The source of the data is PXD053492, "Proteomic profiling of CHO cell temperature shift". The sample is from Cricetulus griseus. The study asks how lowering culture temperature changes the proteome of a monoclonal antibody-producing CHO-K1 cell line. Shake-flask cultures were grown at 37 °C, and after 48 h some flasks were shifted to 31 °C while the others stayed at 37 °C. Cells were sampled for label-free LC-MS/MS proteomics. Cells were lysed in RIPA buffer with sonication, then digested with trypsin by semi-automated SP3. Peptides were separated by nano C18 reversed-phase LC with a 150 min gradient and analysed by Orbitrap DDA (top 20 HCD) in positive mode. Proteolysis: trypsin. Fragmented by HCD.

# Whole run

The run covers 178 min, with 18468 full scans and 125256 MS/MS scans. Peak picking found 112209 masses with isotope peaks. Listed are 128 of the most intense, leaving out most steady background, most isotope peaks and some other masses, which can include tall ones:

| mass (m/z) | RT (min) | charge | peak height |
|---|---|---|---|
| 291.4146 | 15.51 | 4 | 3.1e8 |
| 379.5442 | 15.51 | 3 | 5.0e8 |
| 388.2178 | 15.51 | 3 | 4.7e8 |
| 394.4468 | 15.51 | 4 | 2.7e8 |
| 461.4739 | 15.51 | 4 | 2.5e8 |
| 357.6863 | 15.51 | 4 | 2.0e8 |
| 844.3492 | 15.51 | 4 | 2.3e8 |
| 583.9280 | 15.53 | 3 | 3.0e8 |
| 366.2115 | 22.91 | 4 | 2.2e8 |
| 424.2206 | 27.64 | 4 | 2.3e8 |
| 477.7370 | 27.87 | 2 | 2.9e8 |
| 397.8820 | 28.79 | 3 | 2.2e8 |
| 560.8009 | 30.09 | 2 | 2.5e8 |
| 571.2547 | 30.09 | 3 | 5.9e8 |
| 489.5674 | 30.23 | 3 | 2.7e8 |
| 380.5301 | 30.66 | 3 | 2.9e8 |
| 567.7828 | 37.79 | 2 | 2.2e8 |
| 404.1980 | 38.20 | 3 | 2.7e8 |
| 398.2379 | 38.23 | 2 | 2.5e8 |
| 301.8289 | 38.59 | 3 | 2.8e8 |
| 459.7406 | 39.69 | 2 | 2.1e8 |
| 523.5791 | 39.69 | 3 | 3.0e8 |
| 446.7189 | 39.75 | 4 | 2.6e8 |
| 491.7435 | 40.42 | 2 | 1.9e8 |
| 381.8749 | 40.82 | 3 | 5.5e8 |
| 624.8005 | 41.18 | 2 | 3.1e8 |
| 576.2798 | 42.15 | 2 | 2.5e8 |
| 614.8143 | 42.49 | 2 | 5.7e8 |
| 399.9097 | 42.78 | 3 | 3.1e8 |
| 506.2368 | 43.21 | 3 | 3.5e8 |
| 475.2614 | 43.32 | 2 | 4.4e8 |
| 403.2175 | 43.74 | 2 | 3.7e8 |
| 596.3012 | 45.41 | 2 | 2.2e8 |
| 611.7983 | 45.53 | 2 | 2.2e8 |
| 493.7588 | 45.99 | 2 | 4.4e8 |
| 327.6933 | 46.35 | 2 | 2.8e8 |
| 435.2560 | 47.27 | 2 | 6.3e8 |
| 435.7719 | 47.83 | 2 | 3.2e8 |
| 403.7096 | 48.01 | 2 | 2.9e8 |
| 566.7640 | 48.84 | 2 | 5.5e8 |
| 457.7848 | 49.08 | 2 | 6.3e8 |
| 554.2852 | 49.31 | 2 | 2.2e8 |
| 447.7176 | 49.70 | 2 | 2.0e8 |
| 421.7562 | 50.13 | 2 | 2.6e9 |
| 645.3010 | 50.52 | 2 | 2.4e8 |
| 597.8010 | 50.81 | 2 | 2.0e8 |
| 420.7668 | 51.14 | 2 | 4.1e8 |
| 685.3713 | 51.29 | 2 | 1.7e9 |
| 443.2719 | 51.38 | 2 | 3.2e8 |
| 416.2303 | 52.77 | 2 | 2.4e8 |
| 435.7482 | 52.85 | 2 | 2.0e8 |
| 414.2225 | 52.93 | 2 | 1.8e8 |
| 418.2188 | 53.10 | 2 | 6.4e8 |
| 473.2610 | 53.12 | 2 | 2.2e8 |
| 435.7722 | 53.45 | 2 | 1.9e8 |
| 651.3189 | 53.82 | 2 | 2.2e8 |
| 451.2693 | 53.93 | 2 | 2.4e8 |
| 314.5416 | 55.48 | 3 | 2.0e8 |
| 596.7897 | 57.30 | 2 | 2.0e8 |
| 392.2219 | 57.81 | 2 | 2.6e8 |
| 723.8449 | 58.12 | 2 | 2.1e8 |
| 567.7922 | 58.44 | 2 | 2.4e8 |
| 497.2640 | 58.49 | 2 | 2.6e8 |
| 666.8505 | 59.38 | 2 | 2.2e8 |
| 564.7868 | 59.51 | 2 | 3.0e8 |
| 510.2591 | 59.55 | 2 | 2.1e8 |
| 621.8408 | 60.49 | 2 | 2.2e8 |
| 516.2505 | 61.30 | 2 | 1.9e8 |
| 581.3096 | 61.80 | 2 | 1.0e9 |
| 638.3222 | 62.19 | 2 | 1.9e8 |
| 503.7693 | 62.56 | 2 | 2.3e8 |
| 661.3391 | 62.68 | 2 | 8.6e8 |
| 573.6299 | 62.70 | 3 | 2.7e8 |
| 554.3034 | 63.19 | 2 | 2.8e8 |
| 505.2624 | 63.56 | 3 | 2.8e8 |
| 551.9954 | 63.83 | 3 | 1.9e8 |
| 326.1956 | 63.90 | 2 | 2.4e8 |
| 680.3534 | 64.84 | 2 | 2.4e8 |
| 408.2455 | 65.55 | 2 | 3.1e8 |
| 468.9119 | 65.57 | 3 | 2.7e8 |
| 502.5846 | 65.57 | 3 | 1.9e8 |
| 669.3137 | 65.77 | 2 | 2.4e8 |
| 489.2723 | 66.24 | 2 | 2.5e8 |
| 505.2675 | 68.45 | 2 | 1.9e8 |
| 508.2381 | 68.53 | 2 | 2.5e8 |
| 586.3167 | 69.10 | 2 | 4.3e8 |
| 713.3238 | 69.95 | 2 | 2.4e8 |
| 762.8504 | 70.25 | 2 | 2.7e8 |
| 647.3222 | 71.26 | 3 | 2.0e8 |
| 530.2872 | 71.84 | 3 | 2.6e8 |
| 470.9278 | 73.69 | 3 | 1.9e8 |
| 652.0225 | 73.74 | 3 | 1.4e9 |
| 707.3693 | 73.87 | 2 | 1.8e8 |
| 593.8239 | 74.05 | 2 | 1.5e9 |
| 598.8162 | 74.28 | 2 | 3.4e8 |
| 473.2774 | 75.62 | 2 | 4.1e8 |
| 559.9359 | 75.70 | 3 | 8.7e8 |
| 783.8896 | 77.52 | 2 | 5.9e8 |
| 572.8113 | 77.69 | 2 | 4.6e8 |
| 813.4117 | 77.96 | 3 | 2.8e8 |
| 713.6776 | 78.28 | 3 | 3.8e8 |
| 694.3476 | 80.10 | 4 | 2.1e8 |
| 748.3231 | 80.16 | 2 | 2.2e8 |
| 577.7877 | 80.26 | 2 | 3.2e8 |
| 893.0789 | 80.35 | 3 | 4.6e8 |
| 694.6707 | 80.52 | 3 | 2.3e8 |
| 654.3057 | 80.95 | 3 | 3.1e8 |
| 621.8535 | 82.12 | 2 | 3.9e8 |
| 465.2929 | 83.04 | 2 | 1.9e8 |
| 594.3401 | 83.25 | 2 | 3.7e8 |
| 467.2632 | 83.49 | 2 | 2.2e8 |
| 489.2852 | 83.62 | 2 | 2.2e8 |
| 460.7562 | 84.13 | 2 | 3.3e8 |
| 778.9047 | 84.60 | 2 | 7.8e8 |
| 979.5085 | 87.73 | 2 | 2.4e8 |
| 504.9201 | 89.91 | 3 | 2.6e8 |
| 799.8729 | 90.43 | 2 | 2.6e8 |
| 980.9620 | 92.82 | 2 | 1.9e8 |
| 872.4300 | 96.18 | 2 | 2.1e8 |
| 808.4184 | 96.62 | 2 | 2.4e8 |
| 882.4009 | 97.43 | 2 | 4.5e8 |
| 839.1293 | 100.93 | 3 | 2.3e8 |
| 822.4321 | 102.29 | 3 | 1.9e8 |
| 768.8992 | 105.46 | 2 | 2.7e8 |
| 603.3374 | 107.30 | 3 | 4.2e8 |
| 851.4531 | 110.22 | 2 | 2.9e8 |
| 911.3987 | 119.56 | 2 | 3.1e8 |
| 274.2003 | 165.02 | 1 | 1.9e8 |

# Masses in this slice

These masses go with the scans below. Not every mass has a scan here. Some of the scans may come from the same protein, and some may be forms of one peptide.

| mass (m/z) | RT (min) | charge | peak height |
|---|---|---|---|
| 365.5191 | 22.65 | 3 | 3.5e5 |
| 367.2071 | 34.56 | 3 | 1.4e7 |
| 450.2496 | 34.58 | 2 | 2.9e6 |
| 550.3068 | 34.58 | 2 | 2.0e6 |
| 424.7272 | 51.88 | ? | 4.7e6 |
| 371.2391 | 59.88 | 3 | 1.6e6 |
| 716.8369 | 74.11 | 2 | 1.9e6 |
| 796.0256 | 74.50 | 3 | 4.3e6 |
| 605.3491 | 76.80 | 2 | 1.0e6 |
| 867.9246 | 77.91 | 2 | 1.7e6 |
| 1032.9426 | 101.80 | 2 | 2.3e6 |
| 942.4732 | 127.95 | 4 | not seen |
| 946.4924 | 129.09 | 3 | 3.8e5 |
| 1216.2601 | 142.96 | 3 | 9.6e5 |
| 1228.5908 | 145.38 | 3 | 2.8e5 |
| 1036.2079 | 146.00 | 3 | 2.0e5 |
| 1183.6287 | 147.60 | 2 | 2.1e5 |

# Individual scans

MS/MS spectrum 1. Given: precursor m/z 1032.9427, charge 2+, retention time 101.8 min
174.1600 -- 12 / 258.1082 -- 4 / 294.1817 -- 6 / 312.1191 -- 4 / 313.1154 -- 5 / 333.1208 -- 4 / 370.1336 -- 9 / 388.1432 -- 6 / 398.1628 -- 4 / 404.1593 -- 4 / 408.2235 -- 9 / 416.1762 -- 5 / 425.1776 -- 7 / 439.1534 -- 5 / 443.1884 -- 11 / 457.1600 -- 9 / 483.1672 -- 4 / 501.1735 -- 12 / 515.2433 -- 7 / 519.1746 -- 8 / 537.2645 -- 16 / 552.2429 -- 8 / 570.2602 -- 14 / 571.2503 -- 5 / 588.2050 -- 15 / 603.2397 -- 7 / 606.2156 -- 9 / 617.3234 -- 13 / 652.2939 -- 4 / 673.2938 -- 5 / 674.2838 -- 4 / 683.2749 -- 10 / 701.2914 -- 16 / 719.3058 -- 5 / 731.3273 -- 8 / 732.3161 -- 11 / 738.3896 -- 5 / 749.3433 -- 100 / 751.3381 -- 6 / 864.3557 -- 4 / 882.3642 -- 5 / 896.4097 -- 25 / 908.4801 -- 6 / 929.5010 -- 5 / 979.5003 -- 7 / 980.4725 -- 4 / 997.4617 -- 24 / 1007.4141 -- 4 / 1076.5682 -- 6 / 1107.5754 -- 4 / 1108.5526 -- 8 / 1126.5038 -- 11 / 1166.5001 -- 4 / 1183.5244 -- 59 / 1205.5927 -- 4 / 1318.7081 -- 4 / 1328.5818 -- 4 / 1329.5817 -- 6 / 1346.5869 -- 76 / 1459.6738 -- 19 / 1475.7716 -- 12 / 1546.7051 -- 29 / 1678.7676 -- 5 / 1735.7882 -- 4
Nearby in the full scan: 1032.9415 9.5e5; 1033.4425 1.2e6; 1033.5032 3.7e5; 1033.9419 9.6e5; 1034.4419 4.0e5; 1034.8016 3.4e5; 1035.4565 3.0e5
Putative IDs:
  DGTGGMSIYGETFPDENFK | 99%
Protein: Peptidyl-prolyl cis-trans isomerase (Ppic, A0A8C2QEK9)
Ions assigned: y6 (749.3433), y11 (1346.5869), y10 (1183.5244), y13 (1546.7051), y7 (896.4097), y8 (997.4617), y12 (1459.6738), b8-H2O (701.2914), y4 (537.2645), b7-H2O (588.2050), b6-H2O (501.1735), y9 (1126.5038), y6-NH3 (732.3161), y3 (408.2235), b7 (606.2156), b5-H2O (370.1336), y6-H2O (731.3273), internal-PDENF (603.2397), b5 (388.1432), y11-H2O+i (1329.5817), y2 (294.1817), b4-H2O (313.1154), b8 (719.3058), b9 (882.3642), y5 (652.2939), b9-H2O (864.3557), y11-H2O (1328.5818), internal-GGMS (333.1208), y10-NH3 (1166.5001)

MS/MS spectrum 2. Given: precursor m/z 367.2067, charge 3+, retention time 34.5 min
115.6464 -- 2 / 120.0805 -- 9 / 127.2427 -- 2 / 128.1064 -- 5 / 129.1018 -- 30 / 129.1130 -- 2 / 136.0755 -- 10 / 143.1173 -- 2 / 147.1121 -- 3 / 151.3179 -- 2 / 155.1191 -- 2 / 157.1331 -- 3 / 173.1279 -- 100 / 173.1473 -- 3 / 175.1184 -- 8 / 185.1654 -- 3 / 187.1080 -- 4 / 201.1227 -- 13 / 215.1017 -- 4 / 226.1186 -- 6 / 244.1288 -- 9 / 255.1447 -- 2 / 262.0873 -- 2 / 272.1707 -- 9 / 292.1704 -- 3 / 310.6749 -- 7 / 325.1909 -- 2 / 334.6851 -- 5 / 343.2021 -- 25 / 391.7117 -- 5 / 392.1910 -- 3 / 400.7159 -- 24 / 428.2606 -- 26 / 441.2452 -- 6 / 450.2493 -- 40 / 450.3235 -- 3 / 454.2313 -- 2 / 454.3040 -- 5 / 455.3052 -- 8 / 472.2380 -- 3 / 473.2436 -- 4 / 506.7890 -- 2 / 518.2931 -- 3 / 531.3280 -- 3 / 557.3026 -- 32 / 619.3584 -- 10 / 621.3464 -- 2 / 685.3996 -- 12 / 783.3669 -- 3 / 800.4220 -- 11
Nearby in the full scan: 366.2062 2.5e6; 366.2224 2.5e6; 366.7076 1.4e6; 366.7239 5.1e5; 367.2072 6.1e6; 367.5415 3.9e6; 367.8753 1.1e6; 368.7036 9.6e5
Putative IDs:
  SIVDKEGVPR | 99%
Protein: Eukaryotic translation initiation factor 3 subunit C (LOC100754077, A0A9J7FLA0)
Ions assigned: a2 (173.1279), y8(2+) (450.2493), y5 (557.3026), y4 (428.2606), y6(2+) (343.2021), y7(2+) (400.7159), b2 (201.1227), y6 (685.3996), y7 (800.4220), internal-DK (244.1288), y2 (272.1707), y1 (175.1184), y8-H2O(2+) (441.2452), y6-NH3(2+) (334.6851), y7-H2O(2+) (391.7117), internal-VD (215.1017), internal-VD-CO (187.1080), internal-VDKE (472.2380), y9(2+) (506.7890), y2-NH3 (255.1447), imm. R (129.1130)

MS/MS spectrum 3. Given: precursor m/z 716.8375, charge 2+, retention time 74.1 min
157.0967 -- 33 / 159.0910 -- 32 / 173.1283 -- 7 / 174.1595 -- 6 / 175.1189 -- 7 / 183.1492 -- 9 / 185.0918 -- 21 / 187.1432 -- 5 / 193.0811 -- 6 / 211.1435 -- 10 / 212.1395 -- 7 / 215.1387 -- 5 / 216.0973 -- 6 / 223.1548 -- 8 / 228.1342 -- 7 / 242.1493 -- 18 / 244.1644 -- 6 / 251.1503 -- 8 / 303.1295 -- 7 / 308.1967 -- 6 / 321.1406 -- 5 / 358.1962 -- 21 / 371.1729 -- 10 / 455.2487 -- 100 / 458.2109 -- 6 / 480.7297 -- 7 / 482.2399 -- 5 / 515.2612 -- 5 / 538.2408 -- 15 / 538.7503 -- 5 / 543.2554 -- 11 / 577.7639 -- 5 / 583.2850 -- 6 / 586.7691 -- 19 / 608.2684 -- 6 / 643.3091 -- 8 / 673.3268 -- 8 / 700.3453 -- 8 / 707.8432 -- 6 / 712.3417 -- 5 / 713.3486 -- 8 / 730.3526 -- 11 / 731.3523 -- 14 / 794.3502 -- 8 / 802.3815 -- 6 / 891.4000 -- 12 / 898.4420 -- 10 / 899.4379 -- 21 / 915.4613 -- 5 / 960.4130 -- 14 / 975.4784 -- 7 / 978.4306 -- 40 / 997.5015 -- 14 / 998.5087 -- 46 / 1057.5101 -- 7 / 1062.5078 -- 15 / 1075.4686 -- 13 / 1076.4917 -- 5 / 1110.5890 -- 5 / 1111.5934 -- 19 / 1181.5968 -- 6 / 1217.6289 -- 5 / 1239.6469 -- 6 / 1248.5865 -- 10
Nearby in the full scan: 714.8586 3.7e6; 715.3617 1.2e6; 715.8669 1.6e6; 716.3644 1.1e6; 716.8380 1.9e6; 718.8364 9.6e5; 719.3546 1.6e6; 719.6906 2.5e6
Putative IDs:
  SPWSNKYDPPLE | 99%
Protein: F-actin-capping protein subunit beta (I79_014432, G3HU28)
Ions assigned: y4 (455.2487), b8 (978.4306), a2 (157.0967), imm. W (159.0910), b2 (185.0918), y3 (358.1962), b10(2+) (586.7691), b9(2+) (538.2408), y9 (1062.5078), b8-H2O (960.4130), b9 (1075.4686), b3 (371.1729), internal-PL (211.1435), y10 (1248.5865), internal-PL-CO (183.1492), b6 (700.3453), b11(2+) (643.3091), y11(2+) (673.3268), y8 (975.4784), b4 (458.2109), internal-PPL (308.1967), p-H2O(2+) (707.8432), b10-H2O(2+) (577.7639)

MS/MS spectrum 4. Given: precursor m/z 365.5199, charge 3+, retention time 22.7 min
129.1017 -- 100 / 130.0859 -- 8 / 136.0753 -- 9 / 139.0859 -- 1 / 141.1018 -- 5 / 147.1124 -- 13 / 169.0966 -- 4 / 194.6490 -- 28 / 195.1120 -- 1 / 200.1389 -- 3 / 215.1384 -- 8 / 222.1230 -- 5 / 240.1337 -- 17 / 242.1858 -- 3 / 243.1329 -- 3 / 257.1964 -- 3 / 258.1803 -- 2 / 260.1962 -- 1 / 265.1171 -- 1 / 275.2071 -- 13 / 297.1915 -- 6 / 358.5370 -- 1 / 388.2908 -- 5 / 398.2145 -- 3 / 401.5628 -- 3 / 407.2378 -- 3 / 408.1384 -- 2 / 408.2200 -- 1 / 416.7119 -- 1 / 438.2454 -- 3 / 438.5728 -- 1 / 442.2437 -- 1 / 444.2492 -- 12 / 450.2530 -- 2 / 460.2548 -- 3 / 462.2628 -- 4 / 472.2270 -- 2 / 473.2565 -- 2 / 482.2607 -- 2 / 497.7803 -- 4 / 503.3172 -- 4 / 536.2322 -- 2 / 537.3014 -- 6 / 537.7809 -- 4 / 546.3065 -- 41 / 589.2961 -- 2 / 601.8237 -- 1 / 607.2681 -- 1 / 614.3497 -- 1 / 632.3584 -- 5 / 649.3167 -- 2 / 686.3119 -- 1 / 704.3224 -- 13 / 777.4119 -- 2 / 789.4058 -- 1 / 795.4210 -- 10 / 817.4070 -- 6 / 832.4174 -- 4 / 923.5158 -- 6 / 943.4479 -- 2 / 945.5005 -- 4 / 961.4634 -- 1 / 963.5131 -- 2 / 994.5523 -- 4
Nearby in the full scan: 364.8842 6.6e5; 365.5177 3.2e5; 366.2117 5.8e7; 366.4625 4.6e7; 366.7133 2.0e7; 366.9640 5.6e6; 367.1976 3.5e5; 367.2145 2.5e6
Putative IDs: unknown
Some peaks fit a peptide that may have been co-isolated: LEKPAKYEDIKK/4 at m/z 366.21, with y1 (147.1124), b2 (243.1329), y2 (275.2071), y3 (388.2908), y4 (503.3172), y5 (632.3584), y6 (795.4210), y7 (923.5158), y8 (994.5523)

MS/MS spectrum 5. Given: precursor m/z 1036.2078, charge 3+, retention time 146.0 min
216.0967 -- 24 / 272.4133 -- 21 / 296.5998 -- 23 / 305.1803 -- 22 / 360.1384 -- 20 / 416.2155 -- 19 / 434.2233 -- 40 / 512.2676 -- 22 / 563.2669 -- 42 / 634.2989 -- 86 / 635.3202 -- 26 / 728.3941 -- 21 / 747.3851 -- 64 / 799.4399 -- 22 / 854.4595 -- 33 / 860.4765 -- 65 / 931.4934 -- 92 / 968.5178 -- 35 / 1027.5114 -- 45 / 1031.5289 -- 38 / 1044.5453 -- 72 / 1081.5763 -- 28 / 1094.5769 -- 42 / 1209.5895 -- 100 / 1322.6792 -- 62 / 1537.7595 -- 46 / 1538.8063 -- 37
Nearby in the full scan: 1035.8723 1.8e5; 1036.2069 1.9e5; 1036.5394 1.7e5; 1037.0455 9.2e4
Putative IDs:
  AEGLWNLFLPAVSGLSQLDYALIAEETGK with an M+1 precursor | 90%
Protein: Acyl-CoA dehydrogenase family member 11 (Acad11, G3GZH2)
Ions assigned: y11 (1209.5895), y9 (931.4934), y6 (634.2989), b9 (1044.5453), y8 (860.4765), y7 (747.3851), y12 (1322.6792), y14 (1537.7595), b9-NH3 (1027.5114), y10 (1094.5769), y5 (563.2669), y4 (434.2233), y20(2+) (1031.5289), y16(2+) (854.4595), internal-SQ (216.0967), y3 (305.1803), internal-EET (360.1384), y4-H2O (416.2155)

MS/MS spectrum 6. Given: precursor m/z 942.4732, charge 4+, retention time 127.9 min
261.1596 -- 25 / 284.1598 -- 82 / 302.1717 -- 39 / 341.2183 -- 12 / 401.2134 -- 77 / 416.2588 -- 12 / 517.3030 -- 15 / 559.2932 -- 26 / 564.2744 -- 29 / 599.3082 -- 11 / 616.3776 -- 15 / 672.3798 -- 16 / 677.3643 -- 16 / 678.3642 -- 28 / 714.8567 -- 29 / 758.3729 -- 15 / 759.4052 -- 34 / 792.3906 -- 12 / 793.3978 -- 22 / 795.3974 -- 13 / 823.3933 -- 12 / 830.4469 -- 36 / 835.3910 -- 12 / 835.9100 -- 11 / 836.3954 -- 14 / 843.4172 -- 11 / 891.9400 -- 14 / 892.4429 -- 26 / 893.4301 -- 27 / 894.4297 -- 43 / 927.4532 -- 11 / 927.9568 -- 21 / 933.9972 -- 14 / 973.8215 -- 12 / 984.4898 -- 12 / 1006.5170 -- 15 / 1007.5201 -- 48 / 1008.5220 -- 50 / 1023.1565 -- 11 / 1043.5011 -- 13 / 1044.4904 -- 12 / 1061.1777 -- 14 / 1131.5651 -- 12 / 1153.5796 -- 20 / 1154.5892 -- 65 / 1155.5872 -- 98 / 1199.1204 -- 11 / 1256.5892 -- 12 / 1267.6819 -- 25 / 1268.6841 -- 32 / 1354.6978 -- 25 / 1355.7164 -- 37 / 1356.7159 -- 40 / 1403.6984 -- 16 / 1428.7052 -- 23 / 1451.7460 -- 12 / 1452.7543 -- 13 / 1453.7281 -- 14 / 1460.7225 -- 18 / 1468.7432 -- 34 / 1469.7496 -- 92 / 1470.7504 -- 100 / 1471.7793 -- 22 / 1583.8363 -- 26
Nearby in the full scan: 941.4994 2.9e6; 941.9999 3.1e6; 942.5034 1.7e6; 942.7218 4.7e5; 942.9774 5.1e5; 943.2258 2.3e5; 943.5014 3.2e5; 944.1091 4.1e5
Putative IDs:
  SEAWADNRLPLTDAELALIATSPEGSDLASLQQQR | 90%
Protein: Perilipin (H671_5g15172, A0A061I1Y6)
Ions assigned: y7 (830.4469), y6 (759.4052), y13(2+) (714.8567), y17-NH3(2+) (892.4429), y4 (559.2932), y13 (1428.7052), b17(2+)+i (927.9568), b28-NH3(2+) (1460.7225), y5 (672.3798), y14(2+) (758.3729), b16(2+) (891.9400), b9 (1043.5011), b15(2+) (835.3910), b17(2+) (927.4532), y16-NH3(2+) (835.9100)
Apparently also in the isolation window: STLINSLFLTDLYPER/2 at m/z 941.49, with b3 (302.1717), y3 (401.2134), y4 (564.2744), y5 (677.3643), y6 (792.3906), y7 (893.4301), y8 (1006.5170), y9 (1153.5796)

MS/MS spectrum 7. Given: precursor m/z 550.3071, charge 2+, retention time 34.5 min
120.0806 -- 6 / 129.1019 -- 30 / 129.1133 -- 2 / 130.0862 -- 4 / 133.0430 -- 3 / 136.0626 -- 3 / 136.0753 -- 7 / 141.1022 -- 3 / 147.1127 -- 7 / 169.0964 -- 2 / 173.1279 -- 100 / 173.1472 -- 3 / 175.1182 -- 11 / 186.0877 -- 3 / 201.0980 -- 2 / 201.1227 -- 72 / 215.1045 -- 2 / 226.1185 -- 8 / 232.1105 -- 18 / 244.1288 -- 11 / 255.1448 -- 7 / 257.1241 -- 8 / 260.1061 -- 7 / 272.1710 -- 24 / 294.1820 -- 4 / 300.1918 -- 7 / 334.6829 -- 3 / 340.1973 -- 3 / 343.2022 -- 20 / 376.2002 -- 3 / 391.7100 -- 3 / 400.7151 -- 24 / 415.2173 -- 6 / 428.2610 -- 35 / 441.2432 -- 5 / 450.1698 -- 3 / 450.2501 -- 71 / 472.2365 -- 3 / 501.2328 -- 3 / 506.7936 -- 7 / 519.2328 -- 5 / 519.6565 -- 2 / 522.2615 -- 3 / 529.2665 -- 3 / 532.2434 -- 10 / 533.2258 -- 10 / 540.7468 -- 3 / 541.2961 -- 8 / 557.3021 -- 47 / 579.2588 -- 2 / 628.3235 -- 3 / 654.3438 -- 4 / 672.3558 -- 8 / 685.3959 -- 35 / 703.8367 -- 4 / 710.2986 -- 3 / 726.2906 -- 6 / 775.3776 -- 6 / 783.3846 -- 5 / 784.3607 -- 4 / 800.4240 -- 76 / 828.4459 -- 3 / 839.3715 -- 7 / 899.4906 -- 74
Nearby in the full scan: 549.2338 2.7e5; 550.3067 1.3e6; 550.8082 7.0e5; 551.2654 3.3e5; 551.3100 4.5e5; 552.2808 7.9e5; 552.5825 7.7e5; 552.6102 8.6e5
Same neutral mass as scan 2, in a different charge state and at about the same time. Shared peaks include scan 2's y4, y5, y6, y6(2+), y7, y7(2+), y8(2+) and y9(2+).
Putative IDs:
  SIVDKEGVPR | 99%
Protein: Eukaryotic translation initiation factor 3 subunit C (LOC100754077, A0A9J7FLA0)
Ions assigned: a2 (173.1279), y7 (800.4240), y8 (899.4906), b2 (201.1227), y8(2+) (450.2501), y5 (557.3021), y4 (428.2610), y6 (685.3959), y2 (272.1710), y7(2+) (400.7151), y6(2+) (343.2022), internal-DK (244.1288), y1 (175.1182), b6 (672.3558), y9(2+) (506.7936), b3 (300.1918), y2-NH3 (255.1448), b4 (415.2173), y8-H2O(2+) (441.2432), b6-H2O (654.3438), y7-H2O(2+) (391.7100), b8 (828.4459), internal-VDKE (472.2365), imm. R (129.1133)

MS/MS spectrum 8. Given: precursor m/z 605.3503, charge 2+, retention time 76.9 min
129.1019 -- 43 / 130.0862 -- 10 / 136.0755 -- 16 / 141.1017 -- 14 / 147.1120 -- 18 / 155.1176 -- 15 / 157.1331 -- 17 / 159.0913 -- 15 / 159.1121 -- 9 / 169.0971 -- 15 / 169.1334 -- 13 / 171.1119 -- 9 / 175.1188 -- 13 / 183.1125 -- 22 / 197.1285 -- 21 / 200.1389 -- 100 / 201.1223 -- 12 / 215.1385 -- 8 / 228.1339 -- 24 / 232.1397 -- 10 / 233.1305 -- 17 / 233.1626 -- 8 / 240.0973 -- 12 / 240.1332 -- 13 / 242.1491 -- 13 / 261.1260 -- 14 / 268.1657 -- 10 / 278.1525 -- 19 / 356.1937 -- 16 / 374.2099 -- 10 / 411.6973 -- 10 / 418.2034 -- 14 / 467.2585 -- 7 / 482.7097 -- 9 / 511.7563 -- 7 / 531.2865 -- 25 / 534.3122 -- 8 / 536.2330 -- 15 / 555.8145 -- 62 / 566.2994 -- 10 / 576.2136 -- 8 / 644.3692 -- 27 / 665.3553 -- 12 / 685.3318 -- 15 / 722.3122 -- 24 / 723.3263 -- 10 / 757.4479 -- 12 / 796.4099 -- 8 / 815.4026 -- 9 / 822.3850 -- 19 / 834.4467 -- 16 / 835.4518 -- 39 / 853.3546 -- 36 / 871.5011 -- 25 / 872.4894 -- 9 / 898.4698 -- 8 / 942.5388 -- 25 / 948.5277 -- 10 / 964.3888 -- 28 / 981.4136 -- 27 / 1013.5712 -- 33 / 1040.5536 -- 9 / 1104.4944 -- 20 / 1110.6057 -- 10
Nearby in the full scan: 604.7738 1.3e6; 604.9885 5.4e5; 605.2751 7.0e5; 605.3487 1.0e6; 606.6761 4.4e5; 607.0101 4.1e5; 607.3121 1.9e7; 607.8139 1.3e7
Putative IDs:
  VPAANLILGEGR | 99%
Protein: Acyl-CoA dehydrogenase family member 11 (Acad11, G3GZH2)
Ions assigned: y11(2+) (555.8145), y10 (1013.5712), y6 (644.3692), y5 (531.2865), y8 (871.5011), y9 (942.5388), b2 (197.1285), y4 (418.2034), y1 (175.1188), internal-PAA (240.1332), a2 (169.1334), y7 (757.4479), y11 (1110.6057), y2 (232.1397), b3 (268.1657), internal-PAANL (467.2585)
Apparently also in the isolation window: NLQMWEEMK/2 at m/z 604.77, with y1 (147.1120), b2 (228.1339), y2 (278.1525), b3 (356.1937), y4 (536.2330), y5 (722.3122), y6 (853.3546), y7 (981.4136)

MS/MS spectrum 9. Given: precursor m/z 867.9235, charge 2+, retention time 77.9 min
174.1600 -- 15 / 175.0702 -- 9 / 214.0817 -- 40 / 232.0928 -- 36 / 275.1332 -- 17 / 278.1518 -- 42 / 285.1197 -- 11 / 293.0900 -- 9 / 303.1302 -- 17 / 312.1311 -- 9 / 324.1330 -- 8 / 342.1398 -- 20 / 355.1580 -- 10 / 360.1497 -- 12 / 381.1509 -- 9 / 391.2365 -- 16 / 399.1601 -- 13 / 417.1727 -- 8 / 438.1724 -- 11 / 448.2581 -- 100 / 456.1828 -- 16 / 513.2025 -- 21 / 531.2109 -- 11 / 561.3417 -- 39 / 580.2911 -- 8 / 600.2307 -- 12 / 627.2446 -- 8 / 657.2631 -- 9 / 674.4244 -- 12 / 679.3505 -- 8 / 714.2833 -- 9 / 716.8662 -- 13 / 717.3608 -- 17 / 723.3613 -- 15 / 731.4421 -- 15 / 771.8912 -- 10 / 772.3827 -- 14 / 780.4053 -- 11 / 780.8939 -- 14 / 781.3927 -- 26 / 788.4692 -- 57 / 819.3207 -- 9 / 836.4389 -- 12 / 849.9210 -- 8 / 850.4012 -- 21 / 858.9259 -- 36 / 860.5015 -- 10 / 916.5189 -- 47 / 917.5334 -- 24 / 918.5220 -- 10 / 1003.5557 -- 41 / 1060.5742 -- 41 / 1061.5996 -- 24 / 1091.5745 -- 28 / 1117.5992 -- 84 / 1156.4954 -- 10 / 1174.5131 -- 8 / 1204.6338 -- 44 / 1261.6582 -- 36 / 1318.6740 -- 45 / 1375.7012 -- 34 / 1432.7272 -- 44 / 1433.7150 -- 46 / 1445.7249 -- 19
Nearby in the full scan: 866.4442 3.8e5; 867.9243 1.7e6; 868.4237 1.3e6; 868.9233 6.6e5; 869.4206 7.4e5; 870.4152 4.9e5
Putative IDs:
  SSGAGGGGSGGSGAGGLIGLMK | 99%
Protein: E3 ubiquitin-protein ligase CBL (Cbl, A0A8C2QLG7)
Ions assigned: y4 (448.2581), y13 (1117.5992), y8 (788.4692), y10 (916.5189), y16 (1318.6740), y14 (1204.6338), y18 (1432.7272), y2 (278.1518), y12 (1060.5742), y11 (1003.5557), b3-H2O (214.0817), y5 (561.3417), y15 (1261.6582), b3 (232.0928), p-H2O(2+) (858.9259), y17 (1375.7012), y20(2+)+i (781.3927), b8-H2O (513.2025), b5-H2O (342.1398), a4 (275.1332), b4 (303.1302), b7-H2O (456.1828), y3 (391.2365), y7 (731.4421), y20(2+) (780.8939), y20-NH3(2+) (772.3827), b6-H2O (399.1601), y18(2+) (716.8662), b5 (360.1497), y6 (674.4244), b9-H2O (600.2307), b8 (531.2109), b4-H2O (285.1197), b17-H2O (1156.4954), y20-H2O(2+) (771.8912), b12 (819.3207), b2 (175.0702), b10-H2O (657.2631), b11-H2O (714.2833), b17 (1174.5131), b6 (417.1727), y17-H2O(2+) (679.3505)

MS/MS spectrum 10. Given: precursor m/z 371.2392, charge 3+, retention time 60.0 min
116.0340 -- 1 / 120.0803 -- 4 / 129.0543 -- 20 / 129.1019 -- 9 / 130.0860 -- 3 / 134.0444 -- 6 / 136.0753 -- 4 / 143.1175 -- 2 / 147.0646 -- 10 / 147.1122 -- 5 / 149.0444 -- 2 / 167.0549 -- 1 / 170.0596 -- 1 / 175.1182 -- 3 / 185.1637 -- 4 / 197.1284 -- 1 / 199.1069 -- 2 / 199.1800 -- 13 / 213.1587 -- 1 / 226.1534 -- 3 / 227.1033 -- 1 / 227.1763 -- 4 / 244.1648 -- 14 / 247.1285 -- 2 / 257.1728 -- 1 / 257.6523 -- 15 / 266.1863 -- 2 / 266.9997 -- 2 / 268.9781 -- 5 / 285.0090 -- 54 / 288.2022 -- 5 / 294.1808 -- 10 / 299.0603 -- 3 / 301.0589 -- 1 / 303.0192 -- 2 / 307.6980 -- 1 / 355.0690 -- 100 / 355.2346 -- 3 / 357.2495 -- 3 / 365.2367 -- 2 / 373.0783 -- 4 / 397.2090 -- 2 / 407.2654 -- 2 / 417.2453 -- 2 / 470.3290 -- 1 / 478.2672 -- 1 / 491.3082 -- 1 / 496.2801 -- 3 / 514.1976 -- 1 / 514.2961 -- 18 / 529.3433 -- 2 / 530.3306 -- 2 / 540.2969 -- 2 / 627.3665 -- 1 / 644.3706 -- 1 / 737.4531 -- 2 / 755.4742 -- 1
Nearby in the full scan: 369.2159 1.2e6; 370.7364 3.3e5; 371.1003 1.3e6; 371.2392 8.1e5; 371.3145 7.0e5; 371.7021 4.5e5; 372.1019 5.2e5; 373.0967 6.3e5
Putative IDs:
  IKELGTLIPK | 90%
Protein: Transcription factor E3 isoform X1 (Tfe3, A0A9J7JT36)
Ions assigned: y2 (244.1648), y1-H2O (129.1019), y1 (147.1122), y1-NH3 (130.0860), y2-H2O (226.1534), y3 (357.2495), b7-H2O (737.4531), p-H2O(3+) (365.2367), y4 (470.3290), b7 (755.4742), y9-NH3(2+) (491.3082)

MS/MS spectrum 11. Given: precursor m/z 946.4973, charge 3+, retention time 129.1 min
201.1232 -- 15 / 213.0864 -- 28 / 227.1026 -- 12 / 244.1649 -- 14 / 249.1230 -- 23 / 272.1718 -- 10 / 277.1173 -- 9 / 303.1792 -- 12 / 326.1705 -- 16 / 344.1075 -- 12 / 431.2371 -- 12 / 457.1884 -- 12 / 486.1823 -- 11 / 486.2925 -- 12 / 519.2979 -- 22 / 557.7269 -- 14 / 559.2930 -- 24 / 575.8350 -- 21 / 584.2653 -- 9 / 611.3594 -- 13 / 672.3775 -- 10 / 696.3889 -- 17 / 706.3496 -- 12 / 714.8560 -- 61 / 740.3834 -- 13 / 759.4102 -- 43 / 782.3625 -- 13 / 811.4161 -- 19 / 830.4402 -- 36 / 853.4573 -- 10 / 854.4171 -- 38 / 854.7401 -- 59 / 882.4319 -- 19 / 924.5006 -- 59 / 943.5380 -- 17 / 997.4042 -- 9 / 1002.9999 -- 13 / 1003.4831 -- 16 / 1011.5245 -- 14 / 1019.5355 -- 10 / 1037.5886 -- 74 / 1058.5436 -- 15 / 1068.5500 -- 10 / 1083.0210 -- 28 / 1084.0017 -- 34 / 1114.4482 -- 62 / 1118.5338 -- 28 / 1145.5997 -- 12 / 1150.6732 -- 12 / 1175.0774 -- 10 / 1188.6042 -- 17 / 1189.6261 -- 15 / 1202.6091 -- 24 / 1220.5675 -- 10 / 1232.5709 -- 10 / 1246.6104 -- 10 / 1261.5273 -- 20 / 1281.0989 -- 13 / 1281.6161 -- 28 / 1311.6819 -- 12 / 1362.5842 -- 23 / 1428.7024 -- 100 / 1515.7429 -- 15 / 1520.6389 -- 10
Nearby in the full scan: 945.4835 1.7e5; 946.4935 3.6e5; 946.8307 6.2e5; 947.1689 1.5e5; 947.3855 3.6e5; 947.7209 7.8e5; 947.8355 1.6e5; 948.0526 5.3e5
Relative to scan 6, this peptide measures about 929.39 Da lighter. Shared peaks include that scan's y4, y5, y6, y7, y13 and y13(2+).
Putative IDs:
  LPLTDAELALIATSPEGSDLASLQQQR | 99%
Protein: Perilipin (H671_5g15172, A0A061I1Y6)
Ions assigned: y13 (1428.7024), b10 (1037.5886), y13(2+) (714.8560), b9 (924.5006), y6 (759.4102), y7 (830.4402), y11 (1202.6091), y4 (559.2930), y8 (943.5380), y14 (1515.7429), internal-SL (201.1232), y9 (1058.5436), b7 (740.3834), y2 (303.1792), y10 (1145.5997), y13-NH3(2+) (706.3496), y3 (431.2371), b11 (1150.6732), internal-PE (227.1026), internal-PEGSD (486.1823), y5 (672.3775), b8 (853.4573)

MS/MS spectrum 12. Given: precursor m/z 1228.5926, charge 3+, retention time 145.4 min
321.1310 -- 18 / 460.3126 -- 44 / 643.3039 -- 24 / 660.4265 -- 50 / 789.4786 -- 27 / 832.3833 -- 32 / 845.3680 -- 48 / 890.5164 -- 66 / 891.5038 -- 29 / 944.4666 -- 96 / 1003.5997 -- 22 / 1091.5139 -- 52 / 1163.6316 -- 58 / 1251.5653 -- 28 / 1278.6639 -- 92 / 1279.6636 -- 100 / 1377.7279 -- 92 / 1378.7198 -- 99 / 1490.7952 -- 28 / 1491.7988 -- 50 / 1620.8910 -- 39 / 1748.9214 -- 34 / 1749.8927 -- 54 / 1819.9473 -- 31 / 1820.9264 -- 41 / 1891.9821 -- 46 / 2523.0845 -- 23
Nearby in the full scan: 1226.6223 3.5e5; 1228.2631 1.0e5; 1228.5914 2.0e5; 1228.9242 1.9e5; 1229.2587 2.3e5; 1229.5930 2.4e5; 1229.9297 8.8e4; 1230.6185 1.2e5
Putative IDs: no peptide assigned

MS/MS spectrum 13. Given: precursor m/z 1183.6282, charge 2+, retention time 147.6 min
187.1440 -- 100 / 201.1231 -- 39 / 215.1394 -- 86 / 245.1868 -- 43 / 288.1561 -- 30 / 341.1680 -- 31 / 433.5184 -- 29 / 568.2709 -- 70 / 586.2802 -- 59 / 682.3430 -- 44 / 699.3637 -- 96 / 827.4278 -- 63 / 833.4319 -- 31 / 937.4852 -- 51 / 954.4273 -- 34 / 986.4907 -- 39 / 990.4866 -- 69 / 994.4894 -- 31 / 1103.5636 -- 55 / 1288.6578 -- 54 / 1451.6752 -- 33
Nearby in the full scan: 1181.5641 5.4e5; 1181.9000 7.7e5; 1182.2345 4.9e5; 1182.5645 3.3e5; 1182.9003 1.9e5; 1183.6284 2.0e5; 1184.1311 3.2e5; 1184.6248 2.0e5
Putative IDs:
  SLNAEALQYLQGYLQAASVTLL | 90%
Protein: Exportin-2 (Cse1l, G3HES3)
Ions assigned: internal-TL-CO (187.1440), b7 (699.3637), internal-TL (215.1394), b6-H2O (568.2709), b9 (990.4866), b8 (827.4278), b6 (586.2802), b10 (1103.5636), b12 (1288.6578), b7-NH3 (682.3430), y2 (245.1868), b2 (201.1231), internal-SVT (288.1561)

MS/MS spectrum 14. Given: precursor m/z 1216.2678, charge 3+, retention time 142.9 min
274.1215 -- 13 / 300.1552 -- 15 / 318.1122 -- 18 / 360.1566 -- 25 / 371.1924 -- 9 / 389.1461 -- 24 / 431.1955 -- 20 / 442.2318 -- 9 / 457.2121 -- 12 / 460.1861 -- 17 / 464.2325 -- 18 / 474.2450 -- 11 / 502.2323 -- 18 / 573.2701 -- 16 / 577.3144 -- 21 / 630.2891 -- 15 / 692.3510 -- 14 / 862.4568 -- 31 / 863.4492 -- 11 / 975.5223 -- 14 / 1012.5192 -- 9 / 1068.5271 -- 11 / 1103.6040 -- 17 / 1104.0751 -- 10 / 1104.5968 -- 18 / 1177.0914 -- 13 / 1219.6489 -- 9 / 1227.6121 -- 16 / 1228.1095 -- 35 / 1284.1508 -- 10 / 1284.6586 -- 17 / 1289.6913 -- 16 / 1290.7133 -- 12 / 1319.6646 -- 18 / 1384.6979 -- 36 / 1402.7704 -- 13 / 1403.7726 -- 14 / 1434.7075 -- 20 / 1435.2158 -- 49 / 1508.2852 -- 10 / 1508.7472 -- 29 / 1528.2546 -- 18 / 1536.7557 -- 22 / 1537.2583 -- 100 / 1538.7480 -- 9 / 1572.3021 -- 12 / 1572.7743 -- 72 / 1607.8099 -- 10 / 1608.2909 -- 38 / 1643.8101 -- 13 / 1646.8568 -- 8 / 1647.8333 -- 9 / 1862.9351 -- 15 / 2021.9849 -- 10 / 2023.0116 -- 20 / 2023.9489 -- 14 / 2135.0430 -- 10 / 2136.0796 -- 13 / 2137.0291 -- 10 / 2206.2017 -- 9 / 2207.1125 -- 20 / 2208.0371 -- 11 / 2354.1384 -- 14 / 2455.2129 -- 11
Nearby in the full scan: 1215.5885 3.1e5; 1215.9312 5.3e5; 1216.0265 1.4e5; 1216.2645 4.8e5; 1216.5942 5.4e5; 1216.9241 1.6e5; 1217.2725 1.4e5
Putative IDs: none found

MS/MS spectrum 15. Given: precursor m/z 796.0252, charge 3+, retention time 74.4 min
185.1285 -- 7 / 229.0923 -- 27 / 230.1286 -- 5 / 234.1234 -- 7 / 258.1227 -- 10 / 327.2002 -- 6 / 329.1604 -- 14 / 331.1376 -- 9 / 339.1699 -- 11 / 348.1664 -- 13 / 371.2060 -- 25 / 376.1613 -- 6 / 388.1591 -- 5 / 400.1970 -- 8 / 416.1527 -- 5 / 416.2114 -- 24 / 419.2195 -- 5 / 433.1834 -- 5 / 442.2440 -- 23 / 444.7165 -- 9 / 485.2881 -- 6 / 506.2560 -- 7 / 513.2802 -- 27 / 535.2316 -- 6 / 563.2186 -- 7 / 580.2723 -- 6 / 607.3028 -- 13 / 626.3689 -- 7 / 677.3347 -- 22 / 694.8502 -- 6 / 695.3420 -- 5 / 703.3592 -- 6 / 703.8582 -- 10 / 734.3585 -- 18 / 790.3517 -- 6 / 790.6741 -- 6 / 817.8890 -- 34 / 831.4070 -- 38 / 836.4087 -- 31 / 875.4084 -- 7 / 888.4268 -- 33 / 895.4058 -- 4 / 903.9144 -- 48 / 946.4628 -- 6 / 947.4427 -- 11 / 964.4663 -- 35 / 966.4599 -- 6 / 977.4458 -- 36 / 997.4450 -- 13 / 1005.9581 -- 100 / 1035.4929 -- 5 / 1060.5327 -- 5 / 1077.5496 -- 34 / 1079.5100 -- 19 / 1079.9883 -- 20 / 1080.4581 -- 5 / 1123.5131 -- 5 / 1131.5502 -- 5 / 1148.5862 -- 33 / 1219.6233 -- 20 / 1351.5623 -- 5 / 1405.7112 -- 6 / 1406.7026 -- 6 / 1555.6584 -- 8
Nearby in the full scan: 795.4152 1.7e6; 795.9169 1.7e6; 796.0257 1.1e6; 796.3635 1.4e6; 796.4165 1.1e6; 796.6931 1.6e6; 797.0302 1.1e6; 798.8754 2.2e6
Putative IDs:
  WSEVSYSYRPEMHGQSWTR | 60%
  something else | 40%
Protein: USP6 N-terminal-like protein (Usp6nl, A0A8C2QJD8), if the peptide is right
Ions assigned: y13(2+) (817.8890), y5 (677.3347), y6 (734.3585), y5(2+) (339.1699), p-NH3(3+) (790.3517)
Apparently also in the isolation window: AIWAALQTQTSNSAK/2 at m/z 795.42, with b2 (185.1285), b3 (371.2060), b4 (442.2440), y5 (506.2560), b5 (513.2802), y6 (607.3028), b6 (626.3689), y8 (836.4087), y9 (964.4663), y10 (1077.5496), y11 (1148.5862), y12 (1219.6233), y13 (1405.7112)

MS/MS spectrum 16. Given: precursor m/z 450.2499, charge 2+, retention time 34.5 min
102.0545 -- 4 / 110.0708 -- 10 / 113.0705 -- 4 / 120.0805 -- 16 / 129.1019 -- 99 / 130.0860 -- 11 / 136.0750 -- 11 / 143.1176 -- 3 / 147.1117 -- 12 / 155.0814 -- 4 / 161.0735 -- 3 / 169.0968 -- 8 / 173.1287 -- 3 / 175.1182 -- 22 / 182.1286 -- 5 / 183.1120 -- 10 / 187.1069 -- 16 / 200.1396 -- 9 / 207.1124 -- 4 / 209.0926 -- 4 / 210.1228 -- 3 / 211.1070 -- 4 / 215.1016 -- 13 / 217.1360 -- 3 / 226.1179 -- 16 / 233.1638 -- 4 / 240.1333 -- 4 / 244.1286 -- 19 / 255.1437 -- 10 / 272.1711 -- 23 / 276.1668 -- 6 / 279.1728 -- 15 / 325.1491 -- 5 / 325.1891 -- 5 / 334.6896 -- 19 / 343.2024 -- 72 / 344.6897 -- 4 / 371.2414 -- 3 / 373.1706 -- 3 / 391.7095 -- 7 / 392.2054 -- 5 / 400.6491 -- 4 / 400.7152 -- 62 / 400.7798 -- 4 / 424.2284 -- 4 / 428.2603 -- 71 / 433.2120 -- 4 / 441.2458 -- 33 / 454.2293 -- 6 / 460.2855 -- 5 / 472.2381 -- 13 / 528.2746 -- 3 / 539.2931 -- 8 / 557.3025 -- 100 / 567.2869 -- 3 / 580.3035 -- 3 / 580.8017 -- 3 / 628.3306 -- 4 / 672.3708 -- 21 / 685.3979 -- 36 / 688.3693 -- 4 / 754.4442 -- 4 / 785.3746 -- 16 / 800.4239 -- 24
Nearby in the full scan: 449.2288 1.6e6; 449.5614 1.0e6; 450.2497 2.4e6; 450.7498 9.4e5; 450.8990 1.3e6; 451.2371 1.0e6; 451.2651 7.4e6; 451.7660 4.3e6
Compared with scan 2, the neutral mass is about 200.11 Da lighter. The two peak together, so the shorter may have broken off the longer in the ion source. Recurring here: scan 2's y1, y2, y4, y5, y6, y7 and y7(2+).
Putative IDs:
  VDKEGVPR | 99%
Protein: Eukaryotic translation initiation factor 3 subunit C (LOC100754077, A0A9J7FLA0)
Ions assigned: y5 (557.3025), y4 (428.2603), y7(2+) (400.7152), y6 (685.3979), p-H2O(2+) (441.2458), y7 (800.4239), y2 (272.1711), y1 (175.1182), y6-NH3(2+) (334.6896), internal-DK (244.1286), a2 (187.1069), b2 (215.1016), b4 (472.2381), y2-NH3 (255.1437), y5-H2O (539.2931), y7-H2O(2+) (391.7095), b4-H2O (454.2293), y7-NH3(2+) (392.2054), b3-H2O (325.1891), imm. E (102.0545), b6 (628.3306), y3 (371.2414), internal-DKE (373.1706)

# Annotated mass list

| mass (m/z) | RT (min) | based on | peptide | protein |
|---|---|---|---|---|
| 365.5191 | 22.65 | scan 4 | unassigned | - |
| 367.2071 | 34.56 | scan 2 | SIVDKEGVPR | Eukaryotic translation initiation factor 3 subunit C (A0A9J7FLA0) |
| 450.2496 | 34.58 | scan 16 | VDKEGVPR | Eukaryotic translation initiation factor 3 subunit C (A0A9J7FLA0) |
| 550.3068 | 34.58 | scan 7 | SIVDKEGVPR | Eukaryotic translation initiation factor 3 subunit C (A0A9J7FLA0) |
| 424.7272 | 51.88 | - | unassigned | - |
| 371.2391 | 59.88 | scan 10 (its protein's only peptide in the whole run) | IKELGTLIPK | Tfe3 (rests on one peptide) |
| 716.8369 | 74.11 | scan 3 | SPWSNKYDPPLE | F-actin-capping protein subunit beta (G3HU28) |
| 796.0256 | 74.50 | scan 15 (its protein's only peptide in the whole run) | WSEVSYSYRPEMHGQSWTR (uncertain) | Usp6nl, if the peptide is right (rests on one peptide) |
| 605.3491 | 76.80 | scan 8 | VPAANLILGEGR | Acad11 |
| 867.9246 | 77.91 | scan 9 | SSGAGGGGSGGSGAGGLIGLMK | Cbl |
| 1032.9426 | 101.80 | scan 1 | DGTGGMSIYGETFPDENFK | Ppic |
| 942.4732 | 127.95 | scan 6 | SEAWADNRLPLTDAELALIATSPEGSDLASLQQQR | Perilipin (A0A061I1Y6) |
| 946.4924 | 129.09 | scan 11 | LPLTDAELALIATSPEGSDLASLQQQR | Perilipin (A0A061I1Y6) |
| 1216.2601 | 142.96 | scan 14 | unassigned | - |
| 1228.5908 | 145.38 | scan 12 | unassigned | - |
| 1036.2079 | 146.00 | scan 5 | AEGLWNLFLPAVSGLSQLDYALIAEETGK with an M+1 precursor | Acad11 |
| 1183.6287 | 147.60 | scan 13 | SLNAEALQYLQGYLQAASVTLL | Cse1l |

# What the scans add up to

- Scans 2, 7 and 16: 2 peptides of Eukaryotic translation initiation factor 3 subunit C (LOC100754077, A0A9J7FLA0). These scans cover residues 95-104 of its 916 residues.
- Scans 5 and 8: 2 peptides of Acyl-CoA dehydrogenase family member 11 (Acad11, G3GZH2). These scans cover residues 429-457 and 607-618 of its 779 residues.
- Scans 6 and 11: 2 peptides of Perilipin (H671_5g15172, A0A061I1Y6). These scans cover residues 226-260 of its 466 residues.